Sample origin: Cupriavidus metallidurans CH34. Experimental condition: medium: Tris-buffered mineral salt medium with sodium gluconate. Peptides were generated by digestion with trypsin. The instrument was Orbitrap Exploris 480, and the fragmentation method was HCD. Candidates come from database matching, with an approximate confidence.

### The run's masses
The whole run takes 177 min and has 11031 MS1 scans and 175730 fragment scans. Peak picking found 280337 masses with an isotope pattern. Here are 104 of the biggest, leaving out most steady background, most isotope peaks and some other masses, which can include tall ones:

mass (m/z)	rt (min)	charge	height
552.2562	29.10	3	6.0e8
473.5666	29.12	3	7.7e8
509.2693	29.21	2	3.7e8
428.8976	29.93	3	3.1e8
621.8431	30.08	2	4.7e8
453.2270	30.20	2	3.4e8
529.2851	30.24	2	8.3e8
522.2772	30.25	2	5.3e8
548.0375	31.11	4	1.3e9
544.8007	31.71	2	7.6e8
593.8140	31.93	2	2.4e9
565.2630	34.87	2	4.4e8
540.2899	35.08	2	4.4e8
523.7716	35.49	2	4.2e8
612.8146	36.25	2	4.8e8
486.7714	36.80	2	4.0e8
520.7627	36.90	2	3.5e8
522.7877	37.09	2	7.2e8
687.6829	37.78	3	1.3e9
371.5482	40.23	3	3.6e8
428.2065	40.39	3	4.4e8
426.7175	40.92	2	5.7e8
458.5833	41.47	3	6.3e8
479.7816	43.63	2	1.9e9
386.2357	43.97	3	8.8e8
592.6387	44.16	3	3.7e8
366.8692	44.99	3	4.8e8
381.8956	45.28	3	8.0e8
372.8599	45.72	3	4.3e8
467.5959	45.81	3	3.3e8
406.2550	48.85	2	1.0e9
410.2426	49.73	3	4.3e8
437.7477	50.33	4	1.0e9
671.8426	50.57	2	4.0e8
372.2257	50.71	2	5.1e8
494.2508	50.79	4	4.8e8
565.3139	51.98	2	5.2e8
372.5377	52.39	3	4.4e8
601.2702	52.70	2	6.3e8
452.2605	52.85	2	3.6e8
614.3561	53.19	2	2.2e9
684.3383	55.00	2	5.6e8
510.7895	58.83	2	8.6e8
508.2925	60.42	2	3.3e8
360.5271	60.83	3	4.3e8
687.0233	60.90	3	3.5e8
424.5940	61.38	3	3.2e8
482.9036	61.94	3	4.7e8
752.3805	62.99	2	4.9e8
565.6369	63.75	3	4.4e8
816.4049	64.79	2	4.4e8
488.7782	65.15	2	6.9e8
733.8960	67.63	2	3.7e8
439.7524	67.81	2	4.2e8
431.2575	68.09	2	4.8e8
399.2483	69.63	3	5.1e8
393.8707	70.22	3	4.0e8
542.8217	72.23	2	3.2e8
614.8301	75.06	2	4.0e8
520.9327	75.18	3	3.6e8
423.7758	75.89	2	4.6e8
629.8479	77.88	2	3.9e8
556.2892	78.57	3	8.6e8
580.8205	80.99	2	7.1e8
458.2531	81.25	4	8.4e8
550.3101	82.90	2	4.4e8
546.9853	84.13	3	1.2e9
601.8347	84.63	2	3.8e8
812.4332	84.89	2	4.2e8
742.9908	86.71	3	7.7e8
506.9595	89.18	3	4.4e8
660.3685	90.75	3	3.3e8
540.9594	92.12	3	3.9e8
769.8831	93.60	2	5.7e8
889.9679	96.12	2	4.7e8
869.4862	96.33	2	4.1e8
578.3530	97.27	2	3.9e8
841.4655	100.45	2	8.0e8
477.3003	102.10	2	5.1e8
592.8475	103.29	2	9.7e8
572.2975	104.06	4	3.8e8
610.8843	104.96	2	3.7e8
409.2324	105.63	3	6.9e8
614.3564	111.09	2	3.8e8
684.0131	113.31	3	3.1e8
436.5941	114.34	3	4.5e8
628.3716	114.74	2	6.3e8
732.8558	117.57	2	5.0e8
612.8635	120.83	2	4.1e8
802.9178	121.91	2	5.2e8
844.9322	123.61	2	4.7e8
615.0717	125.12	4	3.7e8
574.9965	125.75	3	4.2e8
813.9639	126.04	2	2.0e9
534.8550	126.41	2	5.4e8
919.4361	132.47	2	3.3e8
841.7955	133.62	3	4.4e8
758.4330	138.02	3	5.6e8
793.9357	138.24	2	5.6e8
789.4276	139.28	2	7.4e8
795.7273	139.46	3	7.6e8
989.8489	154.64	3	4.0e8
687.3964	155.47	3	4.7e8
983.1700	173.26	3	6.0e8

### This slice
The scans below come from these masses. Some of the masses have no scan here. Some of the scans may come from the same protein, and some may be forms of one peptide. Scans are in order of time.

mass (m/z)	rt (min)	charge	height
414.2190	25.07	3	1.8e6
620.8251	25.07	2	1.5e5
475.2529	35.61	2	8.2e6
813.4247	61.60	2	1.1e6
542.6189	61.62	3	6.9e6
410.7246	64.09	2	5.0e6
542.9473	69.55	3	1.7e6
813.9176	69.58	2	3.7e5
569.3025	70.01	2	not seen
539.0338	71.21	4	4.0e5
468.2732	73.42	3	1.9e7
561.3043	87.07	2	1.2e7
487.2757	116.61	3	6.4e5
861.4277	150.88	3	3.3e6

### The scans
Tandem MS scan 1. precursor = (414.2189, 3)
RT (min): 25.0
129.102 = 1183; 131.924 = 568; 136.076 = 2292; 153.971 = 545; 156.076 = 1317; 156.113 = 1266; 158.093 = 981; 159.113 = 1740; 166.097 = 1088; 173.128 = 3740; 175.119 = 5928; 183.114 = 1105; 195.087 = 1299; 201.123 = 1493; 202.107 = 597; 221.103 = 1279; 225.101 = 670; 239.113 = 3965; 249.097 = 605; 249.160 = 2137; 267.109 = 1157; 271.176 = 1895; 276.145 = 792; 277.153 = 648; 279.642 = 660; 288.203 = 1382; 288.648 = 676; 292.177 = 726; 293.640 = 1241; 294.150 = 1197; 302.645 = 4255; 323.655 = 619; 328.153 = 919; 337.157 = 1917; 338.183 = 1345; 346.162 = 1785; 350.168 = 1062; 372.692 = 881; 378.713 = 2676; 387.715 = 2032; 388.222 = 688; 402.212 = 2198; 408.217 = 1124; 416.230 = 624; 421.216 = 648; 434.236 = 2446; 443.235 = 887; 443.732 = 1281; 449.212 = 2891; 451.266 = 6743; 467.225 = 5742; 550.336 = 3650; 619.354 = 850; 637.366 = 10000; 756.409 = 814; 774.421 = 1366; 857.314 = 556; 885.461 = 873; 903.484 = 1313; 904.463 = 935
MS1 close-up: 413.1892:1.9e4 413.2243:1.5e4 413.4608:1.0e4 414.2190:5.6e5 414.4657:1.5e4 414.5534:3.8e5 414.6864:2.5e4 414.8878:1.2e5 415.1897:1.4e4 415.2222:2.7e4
Annotated peaks:
ion	m/z
y(5)	637.366
y(3)	451.266
y(1)	175.119
b(4)	467.225
b(5)^2+	302.645
b(2)	239.113
internal TV-28	173.128
y(4)	550.336
b(4)-18	449.212
y(6)-18^2+	378.713
y(3)-17	434.236
immonium Y	136.076
internal YI-28	249.160
y(6)^2+	387.715
b(6)-18^2+	337.157
y(2)-17	271.176
b(6)^2+	346.162
internal TV	201.123
y(2)	288.203
y(6)	774.421
b(3)	338.183
b(2)-18	221.103
b(5)-18^2+	293.640
internal EH	267.109
p-18^3+	408.217
internal TV-18	183.114
internal SVY	350.168
y(1)-17	158.093
y(7)-18^2+	443.235
y(7)-18	885.461
y(5)-18	619.354
y(6)-18	756.409
internal YI	277.153
internal EH-18	249.097
Candidate peptides:
1. HTVEHSVYIR | 0.99

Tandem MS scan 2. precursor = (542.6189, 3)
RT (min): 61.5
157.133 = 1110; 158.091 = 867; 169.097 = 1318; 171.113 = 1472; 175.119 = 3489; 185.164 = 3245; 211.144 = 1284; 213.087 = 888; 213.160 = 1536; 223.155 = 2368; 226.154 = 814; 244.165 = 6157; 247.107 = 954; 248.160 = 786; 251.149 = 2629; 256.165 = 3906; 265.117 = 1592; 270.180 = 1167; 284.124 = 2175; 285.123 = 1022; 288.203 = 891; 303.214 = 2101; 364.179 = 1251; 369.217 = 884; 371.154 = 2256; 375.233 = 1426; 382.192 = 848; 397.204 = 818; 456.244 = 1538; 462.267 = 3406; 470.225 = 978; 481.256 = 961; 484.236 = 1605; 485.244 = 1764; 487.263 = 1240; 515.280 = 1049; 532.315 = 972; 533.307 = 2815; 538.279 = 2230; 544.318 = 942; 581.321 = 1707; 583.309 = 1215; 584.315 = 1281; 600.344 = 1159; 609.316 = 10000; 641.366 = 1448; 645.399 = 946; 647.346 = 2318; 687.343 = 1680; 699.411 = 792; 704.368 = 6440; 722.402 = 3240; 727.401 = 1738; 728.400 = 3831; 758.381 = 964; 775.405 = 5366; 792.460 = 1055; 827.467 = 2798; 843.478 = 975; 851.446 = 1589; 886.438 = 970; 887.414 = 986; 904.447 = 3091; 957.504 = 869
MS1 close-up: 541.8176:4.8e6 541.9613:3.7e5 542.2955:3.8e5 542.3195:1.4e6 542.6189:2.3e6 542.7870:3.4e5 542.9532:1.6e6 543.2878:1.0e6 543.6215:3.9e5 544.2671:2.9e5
Annotated peaks:
ion	m/z
b(6)	609.316
y(7)	704.368
y(8)	775.405
y(1)	175.119
y(4)	462.267
b(7)	722.402
y(9)	904.447
y(5)	533.307
b(2)	251.149
a(2)	223.155
y(6)	647.346
b(5)	538.279
a(6)	581.321
y(7)-17	687.343
b(8)	851.446
y(3)	375.233
b(3)-18	364.179
y(9)-17	887.414
y(9)-18	886.438
y(8)-17	758.381
b(4)	481.256
y(2)	288.203
y(1)-17	158.091
b(3)	382.192
Candidate peptides:
1. HIMVGAIEAGNASSIR | 0.99

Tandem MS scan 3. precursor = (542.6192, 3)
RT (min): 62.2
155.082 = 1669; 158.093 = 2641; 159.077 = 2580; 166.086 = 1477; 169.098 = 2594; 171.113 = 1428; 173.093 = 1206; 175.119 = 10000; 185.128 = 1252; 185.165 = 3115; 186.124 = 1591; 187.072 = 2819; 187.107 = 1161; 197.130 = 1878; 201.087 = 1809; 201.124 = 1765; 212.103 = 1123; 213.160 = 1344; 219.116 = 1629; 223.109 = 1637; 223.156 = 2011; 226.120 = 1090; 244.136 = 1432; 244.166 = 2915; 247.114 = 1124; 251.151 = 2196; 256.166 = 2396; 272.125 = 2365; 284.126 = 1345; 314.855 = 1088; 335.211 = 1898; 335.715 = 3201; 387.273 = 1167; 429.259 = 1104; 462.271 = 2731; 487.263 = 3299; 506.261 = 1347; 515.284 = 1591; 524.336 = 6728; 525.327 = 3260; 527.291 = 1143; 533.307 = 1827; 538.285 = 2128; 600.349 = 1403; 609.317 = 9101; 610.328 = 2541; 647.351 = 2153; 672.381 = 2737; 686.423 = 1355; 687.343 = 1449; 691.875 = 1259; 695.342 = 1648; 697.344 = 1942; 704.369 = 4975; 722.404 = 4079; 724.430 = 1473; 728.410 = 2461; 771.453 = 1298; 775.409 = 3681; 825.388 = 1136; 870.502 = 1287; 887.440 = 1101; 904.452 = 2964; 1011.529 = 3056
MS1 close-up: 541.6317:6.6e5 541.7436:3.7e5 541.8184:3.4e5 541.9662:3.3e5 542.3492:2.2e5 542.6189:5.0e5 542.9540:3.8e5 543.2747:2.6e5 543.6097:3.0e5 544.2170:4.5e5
Same precursor as scan 2. Shared peaks include that scan's b(7), y(1), y(4), y(5), y(6), y(7), y(8) and y(9).
Annotated peaks:
ion	m/z
y(1)	175.119
b(6)	609.317
y(7)	704.369
b(7)	722.404
y(8)	775.409
y(9)	904.452
y(4)	462.271
y(1)-17	158.093
b(2)	251.151
y(6)	647.351
b(5)	538.285
a(2)	223.156
y(5)	533.307
y(7)-17	687.343
Candidate peptides:
1. HIMVGAIEAGNASSIR | 0.99
Another precursor seems to contribute: AAEVM(+15.99)VDGDTVHLVR (3+), giving b(3) 272.125, y(3) 387.273, y(4) 524.336, y(9) 1011.529

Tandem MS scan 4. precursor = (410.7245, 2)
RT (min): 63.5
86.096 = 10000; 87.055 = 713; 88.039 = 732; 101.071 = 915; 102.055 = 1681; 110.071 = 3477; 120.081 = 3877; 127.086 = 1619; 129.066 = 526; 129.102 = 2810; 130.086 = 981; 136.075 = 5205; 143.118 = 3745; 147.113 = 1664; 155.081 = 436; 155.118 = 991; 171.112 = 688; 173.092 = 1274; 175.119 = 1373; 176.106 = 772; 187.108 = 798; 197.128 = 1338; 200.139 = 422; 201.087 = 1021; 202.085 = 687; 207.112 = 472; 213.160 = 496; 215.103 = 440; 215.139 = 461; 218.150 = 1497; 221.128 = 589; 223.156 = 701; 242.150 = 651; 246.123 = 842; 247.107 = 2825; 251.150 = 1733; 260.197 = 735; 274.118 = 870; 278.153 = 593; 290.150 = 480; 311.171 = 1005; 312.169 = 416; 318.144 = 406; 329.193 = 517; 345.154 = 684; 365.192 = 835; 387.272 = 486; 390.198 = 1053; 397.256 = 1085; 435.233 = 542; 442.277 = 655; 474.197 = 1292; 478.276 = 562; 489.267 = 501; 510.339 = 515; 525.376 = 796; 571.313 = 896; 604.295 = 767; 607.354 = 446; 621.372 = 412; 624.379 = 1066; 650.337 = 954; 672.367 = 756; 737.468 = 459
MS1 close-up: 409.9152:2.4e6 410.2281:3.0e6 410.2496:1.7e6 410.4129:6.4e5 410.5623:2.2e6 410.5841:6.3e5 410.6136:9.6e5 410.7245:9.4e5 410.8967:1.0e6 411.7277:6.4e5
Annotated peaks:
ion	m/z
immonium L/I	86.096
a(2)	143.118
y(1)-18	129.102
y(1)	147.113
y(1)-17	130.086
y(6)	650.337
b(2)	171.112
b(3)	242.150
y(2)	278.153
y(5)^2+	290.150
Candidate peptides:
1. GIAGLMMK | 0.90
Another precursor seems to contribute: QYAEINLHLK (3+), giving y(2) 260.197, y(3) 397.256, y(4) 510.339, y(5) 624.379, y(6) 737.468

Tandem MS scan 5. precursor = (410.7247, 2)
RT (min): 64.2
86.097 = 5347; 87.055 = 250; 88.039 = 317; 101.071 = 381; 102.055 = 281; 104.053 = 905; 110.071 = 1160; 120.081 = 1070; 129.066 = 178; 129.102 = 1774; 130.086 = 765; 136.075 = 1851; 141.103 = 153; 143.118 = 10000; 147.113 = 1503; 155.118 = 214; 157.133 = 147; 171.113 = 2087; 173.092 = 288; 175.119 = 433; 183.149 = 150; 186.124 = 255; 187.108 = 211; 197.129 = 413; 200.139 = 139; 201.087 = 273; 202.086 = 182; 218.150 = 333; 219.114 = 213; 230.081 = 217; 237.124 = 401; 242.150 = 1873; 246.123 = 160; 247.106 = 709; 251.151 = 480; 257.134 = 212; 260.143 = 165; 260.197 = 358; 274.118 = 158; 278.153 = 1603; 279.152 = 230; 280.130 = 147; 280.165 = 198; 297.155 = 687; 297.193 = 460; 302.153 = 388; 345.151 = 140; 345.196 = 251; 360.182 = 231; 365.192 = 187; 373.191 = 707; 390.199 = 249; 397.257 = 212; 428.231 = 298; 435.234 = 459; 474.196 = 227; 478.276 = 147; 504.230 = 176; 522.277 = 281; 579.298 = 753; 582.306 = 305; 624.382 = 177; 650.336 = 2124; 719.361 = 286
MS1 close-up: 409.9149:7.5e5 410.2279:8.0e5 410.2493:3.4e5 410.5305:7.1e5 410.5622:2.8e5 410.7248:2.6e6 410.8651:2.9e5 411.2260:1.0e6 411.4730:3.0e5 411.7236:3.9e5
Same precursor as scan 4. Shared peaks include scan 4's b(2), b(3), y(1), y(2) and y(6).
Annotated peaks:
ion	m/z
a(2)	143.118
immonium L/I	86.097
y(6)	650.336
b(2)	171.113
b(3)	242.150
y(1)-18	129.102
y(2)	278.153
y(1)	147.113
immonium M	104.053
y(1)-17	130.086
y(5)	579.298
internal AGLM	373.191
internal GLM	302.153
internal AG-28	101.071
y(4)	522.277
internal AG	129.066
y(2)-18	260.143
Candidate peptides:
1. GIAGLMMK | 0.98

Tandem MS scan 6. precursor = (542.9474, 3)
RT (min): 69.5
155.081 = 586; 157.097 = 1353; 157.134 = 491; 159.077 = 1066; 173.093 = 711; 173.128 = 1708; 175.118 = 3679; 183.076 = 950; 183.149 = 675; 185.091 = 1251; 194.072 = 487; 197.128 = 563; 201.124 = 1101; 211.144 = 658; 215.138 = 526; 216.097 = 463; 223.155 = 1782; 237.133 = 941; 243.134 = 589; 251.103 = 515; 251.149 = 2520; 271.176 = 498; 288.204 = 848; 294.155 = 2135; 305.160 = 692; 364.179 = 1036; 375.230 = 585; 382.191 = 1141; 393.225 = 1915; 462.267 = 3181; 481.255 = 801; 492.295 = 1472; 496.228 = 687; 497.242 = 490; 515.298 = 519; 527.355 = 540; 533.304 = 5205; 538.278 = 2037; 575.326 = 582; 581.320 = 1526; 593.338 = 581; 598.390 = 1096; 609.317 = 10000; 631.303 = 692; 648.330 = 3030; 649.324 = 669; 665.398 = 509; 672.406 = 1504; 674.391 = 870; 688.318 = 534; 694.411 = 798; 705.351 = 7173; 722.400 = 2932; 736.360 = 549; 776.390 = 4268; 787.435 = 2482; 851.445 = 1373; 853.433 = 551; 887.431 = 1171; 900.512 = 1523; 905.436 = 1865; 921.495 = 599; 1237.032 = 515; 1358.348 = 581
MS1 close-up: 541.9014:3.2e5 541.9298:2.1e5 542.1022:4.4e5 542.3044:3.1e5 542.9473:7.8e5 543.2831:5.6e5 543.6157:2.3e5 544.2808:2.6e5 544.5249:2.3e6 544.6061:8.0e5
Against scan 3, the neutral mass is about 0.98 Da heavier. Shared peaks include that scan's b(2), b(5), b(6), b(7), y(1), y(4) and y(5). Shifted by that mass: scan 3's y(6) to 648.330, y(7) to 705.351, y(8) to 776.390, y(9) to 905.436.
Annotated peaks:
ion	m/z
b(6)	609.317
y(7)	705.351
y(5)	533.304
y(8)	776.390
y(1)	175.118
y(4)	462.267
y(6)	648.330
b(7)	722.400
b(2)	251.149
b(5)	538.278
y(9)	905.436
a(2)	223.155
internal SI-28	173.128
a(6)	581.320
b(8)	851.445
internal VG	157.097
y(9)-18	887.431
b(3)	382.191
internal SI	201.124
internal AS	159.077
b(3)-18	364.179
y(2)	288.204
b(4)	481.255
y(6)-17	631.303
b(6)^2+	305.160
internal IE	243.134
y(3)	375.230
y(7)-17	688.318
internal IE-28	215.138
y(5)-18	515.298
y(2)-17	271.176
Candidate peptides:
1. HIMVGAIEAGN(+0.98)ASSIR | 0.99

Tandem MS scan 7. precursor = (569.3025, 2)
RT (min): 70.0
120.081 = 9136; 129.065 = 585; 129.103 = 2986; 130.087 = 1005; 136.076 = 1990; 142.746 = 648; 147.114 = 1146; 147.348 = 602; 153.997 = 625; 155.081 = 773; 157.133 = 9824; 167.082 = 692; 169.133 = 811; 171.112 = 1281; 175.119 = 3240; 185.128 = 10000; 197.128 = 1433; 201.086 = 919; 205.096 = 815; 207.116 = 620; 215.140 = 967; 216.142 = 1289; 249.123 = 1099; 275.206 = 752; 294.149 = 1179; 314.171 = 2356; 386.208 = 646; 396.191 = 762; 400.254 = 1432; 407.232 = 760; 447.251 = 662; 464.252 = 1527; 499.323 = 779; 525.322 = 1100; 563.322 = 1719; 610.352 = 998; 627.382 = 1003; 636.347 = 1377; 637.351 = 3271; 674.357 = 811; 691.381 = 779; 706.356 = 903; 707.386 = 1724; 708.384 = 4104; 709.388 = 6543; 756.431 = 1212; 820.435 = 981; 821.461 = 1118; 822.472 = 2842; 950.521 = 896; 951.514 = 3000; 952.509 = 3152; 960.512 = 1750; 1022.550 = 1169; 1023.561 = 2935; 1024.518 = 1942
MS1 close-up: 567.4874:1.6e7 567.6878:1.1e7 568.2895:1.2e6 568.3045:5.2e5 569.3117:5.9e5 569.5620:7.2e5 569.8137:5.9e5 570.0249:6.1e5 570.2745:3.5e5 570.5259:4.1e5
Annotated peaks:
ion	m/z
immonium F	120.081
y(1)-18	129.103
y(9)	1024.518
y(9)-64	960.512
y(5)	563.322
y(4)	464.252
y(4)-64	400.254
b(2)	171.112
y(7)-64	756.431
y(2)	294.149
y(1)	147.114
y(1)-17	130.087
y(6)-64	627.382
y(7)	820.435
b(6)	674.357
y(6)	691.381
y(5)-64	499.323
y(3)	407.232
Candidate peptides:
1. LGFEQVGLM(+15.99)K | 0.99

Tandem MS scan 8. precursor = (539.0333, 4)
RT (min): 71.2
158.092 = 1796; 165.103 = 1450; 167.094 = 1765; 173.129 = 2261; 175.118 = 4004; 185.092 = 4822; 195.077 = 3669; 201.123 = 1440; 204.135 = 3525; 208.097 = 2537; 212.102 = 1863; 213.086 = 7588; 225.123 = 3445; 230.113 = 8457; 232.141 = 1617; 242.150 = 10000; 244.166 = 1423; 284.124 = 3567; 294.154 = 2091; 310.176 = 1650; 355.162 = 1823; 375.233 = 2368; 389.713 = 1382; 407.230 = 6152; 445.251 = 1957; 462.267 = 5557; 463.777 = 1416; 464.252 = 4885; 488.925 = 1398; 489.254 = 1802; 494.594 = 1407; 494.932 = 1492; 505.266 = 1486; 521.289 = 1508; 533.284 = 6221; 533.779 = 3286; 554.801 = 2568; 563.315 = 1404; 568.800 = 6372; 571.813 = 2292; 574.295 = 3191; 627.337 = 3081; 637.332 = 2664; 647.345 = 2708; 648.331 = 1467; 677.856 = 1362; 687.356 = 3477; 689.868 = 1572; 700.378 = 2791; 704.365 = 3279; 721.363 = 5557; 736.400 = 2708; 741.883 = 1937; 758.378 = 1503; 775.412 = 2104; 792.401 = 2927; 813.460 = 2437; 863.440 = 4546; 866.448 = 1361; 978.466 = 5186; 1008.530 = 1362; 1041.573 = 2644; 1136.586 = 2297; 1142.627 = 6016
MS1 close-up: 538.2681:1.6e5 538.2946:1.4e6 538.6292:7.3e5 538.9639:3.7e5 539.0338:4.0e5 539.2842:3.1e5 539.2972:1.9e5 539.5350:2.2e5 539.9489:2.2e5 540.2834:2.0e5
Annotated peaks:
ion	m/z
internal GAI	242.150
b(10)^2+	568.800
b(9)^2+	533.284
y(4)	462.267
y(1)	175.118
y(7)	704.365
y(6)	647.345
y(3)	375.233
b(10)	1136.586
y(8)	775.412
y(1)-17	158.092
b(12)^2+	689.868
y(8)-17	758.378
a(2)	201.123
b(6)^2+	389.713
b(8)	1008.530
Candidate peptides:
1. DLNK(+57.02)HIMVGAIEAGNASSIR | 0.40
2. (+57.02)-DLNKHIMVGAIEAGNASSIR | 0.15
3. DLNKH(+57.02)IMVGAIEAGNASSIR | 0.15
The doubt is over which residue is modified.

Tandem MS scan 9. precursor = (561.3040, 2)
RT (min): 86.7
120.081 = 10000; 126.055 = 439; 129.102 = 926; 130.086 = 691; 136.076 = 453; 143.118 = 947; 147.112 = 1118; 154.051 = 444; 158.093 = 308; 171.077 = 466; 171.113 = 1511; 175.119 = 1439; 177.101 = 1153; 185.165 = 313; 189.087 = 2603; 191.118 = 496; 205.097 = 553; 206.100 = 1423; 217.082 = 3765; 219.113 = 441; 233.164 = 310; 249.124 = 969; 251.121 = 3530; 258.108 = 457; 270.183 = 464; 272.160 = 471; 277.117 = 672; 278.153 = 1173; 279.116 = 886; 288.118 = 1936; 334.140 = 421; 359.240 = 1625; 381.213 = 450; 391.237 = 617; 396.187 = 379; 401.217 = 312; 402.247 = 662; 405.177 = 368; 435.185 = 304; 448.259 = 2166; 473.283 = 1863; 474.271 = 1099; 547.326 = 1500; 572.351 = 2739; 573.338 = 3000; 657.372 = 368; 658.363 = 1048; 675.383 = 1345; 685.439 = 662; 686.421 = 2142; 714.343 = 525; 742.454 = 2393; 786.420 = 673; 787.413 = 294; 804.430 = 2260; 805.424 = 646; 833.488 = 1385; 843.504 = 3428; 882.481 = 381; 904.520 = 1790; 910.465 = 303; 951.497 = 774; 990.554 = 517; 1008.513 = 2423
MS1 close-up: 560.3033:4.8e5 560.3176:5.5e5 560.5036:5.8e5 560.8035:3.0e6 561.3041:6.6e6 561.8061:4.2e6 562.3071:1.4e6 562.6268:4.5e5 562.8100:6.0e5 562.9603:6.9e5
Compared with scan 7, the neutral mass is about 16.00 Da lighter. Shared peaks include that scan's b(2) and y(1). Shifted by that mass: that scan's y(2) to 278.153, y(3) to 391.237, y(4) to 448.259, y(5) to 547.326, y(6) to 675.383.
Annotated peaks:
ion	m/z
immonium F	120.081
y(9)	1008.513
y(7)	804.430
y(4)	448.259
b(2)	171.113
y(5)	547.326
y(6)	675.383
y(2)	278.153
y(1)	147.112
y(6)-17	658.363
a(2)	143.118
y(1)-18	129.102
y(8)	951.497
y(1)-17	130.086
y(7)-18	786.420
y(3)	391.237
b(7)-17	714.343
internal VGL	270.183
internal GFE	334.140
internal FEQ	405.177
Candidate peptides:
1. LGFEQVGLMK | 0.99
Another precursor seems to contribute: MFTGIVAAVGR (2+), giving y(1) 175.119, b(2) 279.116, y(4) 402.247, y(5) 473.283, y(6) 572.351, y(7) 685.439, y(8) 742.454, y(9) 843.504

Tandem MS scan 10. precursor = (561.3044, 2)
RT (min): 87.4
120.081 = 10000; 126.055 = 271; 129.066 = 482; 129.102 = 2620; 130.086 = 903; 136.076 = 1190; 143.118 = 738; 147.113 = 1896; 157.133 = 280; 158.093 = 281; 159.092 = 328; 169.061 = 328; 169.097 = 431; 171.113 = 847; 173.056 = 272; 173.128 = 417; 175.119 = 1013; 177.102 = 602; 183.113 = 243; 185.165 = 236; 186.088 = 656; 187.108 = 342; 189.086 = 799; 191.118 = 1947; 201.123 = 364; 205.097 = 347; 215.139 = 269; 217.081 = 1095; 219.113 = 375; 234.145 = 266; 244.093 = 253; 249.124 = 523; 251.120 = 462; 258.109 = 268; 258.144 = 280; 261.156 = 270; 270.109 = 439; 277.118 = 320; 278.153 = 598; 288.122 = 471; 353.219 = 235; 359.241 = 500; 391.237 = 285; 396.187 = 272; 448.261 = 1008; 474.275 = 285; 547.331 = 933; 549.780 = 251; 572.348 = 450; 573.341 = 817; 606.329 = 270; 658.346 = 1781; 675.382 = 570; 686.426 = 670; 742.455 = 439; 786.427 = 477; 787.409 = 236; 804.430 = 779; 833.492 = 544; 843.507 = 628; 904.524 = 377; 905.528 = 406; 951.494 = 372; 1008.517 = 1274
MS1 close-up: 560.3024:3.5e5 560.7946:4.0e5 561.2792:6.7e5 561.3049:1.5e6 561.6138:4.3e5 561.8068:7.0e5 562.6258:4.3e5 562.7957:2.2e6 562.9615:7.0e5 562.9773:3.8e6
Same precursor as scan 9. The peaks in common include scan 9's y(2), y(3), y(4), y(5), y(6), y(7), y(8) and y(9).
Annotated peaks:
ion	m/z
immonium F	120.081
y(1)-18	129.102
y(1)	147.113
y(9)	1008.517
y(4)	448.261
y(5)	547.331
y(1)-17	130.086
b(2)	171.113
y(7)	804.430
a(2)	143.118
internal GF-28	177.102
y(2)	278.153
y(6)	675.382
internal FE-28	249.124
y(8)	951.494
internal GF	205.097
internal FE	277.118
y(3)	391.237
internal EQ	258.109
y(7)-17	787.409
Candidate peptides:
1. LGFEQVGLMK | 0.99

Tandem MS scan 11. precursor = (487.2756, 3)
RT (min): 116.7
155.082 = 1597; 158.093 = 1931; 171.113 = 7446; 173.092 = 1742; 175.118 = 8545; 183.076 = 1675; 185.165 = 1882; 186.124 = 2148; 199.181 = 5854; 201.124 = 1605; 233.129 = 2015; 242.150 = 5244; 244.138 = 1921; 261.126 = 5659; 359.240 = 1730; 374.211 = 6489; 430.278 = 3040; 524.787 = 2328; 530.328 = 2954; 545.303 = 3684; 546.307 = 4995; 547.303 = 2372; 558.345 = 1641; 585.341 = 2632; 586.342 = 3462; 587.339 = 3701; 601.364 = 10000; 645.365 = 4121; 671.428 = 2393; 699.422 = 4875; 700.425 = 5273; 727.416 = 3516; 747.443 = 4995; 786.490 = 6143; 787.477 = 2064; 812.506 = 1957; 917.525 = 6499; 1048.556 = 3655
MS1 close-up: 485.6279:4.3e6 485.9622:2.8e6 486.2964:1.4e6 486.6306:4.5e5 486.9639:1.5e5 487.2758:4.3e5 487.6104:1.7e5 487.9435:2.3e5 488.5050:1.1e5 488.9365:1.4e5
Against scan 5, this peptide measures about 639.37 Da heavier. Recurring here: that scan's b(2) and b(3). Moved by the same mass: scan 5's y(1) to 786.490 (y(6) here), y(2) to 917.525 (y(7) here).
Annotated peaks:
ion	m/z
y(5)	601.364
y(1)	175.118
b(2)	171.113
y(7)	917.525
y(6)	786.490
b(3)	242.150
y(11)^2+	645.365
y(8)	1048.556
y(4)	530.328
y(8)^2+	524.787
y(1)-17	158.093
Candidate peptides:
1. GIAGLMMK(+57.02)ALIER | 0.75

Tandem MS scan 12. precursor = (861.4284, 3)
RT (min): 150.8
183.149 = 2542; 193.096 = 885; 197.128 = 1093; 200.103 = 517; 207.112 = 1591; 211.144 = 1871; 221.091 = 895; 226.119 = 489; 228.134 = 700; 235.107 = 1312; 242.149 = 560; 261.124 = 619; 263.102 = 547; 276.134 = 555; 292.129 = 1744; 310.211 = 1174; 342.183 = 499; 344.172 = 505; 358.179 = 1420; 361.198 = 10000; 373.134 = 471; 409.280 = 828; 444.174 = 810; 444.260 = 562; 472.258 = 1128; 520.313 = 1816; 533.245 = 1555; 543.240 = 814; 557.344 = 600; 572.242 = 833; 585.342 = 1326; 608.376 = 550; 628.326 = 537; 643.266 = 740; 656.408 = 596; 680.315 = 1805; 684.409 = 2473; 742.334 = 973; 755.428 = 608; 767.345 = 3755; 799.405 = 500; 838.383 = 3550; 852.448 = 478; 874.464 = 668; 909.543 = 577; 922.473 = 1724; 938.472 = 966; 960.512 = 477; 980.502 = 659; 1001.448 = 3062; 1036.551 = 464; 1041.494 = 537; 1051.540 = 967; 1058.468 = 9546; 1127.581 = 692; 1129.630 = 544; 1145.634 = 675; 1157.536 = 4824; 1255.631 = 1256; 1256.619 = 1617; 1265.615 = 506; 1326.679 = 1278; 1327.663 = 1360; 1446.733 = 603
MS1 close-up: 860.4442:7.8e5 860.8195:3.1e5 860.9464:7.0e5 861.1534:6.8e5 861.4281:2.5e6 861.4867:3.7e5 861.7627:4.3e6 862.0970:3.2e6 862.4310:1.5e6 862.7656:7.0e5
Annotated peaks:
ion	m/z
y(2)	361.198
y(9)	1058.468
y(10)	1157.536
y(6)	767.345
y(7)	838.383
y(8)	1001.448
b(7)	684.409
y(5)	680.315
internal GYA	292.129
y(11)	1256.619
internal YA-28	207.112
y(4)	533.245
b(6)	585.342
internal YA	235.107
b(14)	1326.679
b(13)	1255.631
internal PVL	310.211
b(5)	472.258
internal PV	197.128
internal GY	221.091
internal GY-28	193.096
internal PVLV	409.280
internal AQDE	444.174
internal GAV	228.134
b(11)	1127.581
a(6)	557.344
a(7)	656.408
a(5)	444.260
b(3)	276.134
internal PVLVAQ	608.376
internal AQ	200.103
y(2)-17	344.172
internal QDE	373.134
Candidate peptides:
1. AGFPVLVAQDEAGAVVGYASFGDWR | 0.99

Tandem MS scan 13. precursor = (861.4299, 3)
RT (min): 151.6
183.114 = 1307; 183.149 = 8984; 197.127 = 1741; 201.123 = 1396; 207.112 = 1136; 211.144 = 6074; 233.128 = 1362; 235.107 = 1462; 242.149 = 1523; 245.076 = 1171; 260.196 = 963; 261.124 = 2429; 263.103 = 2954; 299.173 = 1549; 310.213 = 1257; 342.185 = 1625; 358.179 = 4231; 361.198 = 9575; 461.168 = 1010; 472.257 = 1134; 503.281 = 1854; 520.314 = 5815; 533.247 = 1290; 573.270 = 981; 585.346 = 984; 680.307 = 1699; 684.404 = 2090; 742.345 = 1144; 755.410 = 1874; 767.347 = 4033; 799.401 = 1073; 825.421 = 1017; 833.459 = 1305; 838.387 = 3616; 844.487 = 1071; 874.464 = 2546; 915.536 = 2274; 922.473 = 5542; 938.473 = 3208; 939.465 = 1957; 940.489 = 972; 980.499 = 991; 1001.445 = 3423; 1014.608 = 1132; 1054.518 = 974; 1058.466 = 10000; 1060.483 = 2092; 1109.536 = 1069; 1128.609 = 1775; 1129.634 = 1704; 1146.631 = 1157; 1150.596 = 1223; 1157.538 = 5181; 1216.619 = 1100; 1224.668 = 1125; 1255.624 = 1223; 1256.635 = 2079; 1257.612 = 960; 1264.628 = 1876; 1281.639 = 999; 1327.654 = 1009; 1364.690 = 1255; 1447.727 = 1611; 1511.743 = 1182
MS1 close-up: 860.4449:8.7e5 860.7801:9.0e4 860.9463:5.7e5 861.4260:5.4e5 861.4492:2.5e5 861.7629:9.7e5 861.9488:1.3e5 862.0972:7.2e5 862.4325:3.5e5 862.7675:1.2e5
Same precursor as scan 12. Shared peaks include that scan's y(2), y(4), y(5), y(6), y(7), y(8), y(9) and y(10).
Annotated peaks:
ion	m/z
y(9)	1058.466
y(2)	361.198
y(10)	1157.538
y(6)	767.347
y(7)	838.387
y(8)	1001.445
b(7)	684.404
y(5)	680.307
internal VAQ	299.173
y(4)	533.247
internal PVL	310.213
b(13)	1255.624
b(5)	472.257
y(12)	1327.654
b(6)	585.346
Candidate peptides:
1. AGFPVLVAQDEAGAVVGYASFGDWR | 0.99

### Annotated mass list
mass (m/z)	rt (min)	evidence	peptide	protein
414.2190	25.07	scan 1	HTVEHSVYIR	Acetyltransferase, GNAT family (Q1LD46)
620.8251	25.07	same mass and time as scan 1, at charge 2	HTVEHSVYIR	Acetyltransferase, GNAT family (Q1LD46)
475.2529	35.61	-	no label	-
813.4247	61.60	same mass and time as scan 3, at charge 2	HIMVGAIEAGNASSIR	Acetyltransferase, GNAT family (Q1LD46)
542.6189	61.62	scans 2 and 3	HIMVGAIEAGNASSIR	Acetyltransferase, GNAT family (Q1LD46)
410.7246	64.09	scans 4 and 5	GIAGLMMK	Acetyltransferase, GNAT family (Q1LD46)
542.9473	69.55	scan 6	HIMVGAIEAGN(+0.98)ASSIR	Acetyltransferase, GNAT family (Q1LD46)
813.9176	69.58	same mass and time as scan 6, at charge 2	HIMVGAIEAGN(+0.98)ASSIR	Acetyltransferase, GNAT family (Q1LD46)
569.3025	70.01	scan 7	LGFEQVGLM(+15.99)K	Acetyltransferase, GNAT family (Q1LD46)
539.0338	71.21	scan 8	DLNK(+57.02)HIMVGAIEAGNASSIR (only a guess)	Acetyltransferase, GNAT family (Q1LD46), if the peptide is right
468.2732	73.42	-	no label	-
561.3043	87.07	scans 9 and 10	LGFEQVGLMK	Acetyltransferase, GNAT family (Q1LD46)
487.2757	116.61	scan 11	GIAGLMMK(+57.02)ALIER (uncertain)	Acetyltransferase, GNAT family (Q1LD46), if the peptide is right
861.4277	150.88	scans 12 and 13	AGFPVLVAQDEAGAVVGYASFGDWR	Acetyltransferase, GNAT family (Q1LD46)

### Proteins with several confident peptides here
- Scans 1, 2, 3, 4, 5, 6, 7, 9, 10, 12 and 13: 5 peptides of Acetyltransferase, GNAT family (Rmet_5068, Q1LD46). These scans cover residues 39-63, 70-79, 86-93, 105-120 and 125-134 of its 164 residues. Scans 8 and 11 may belong here too.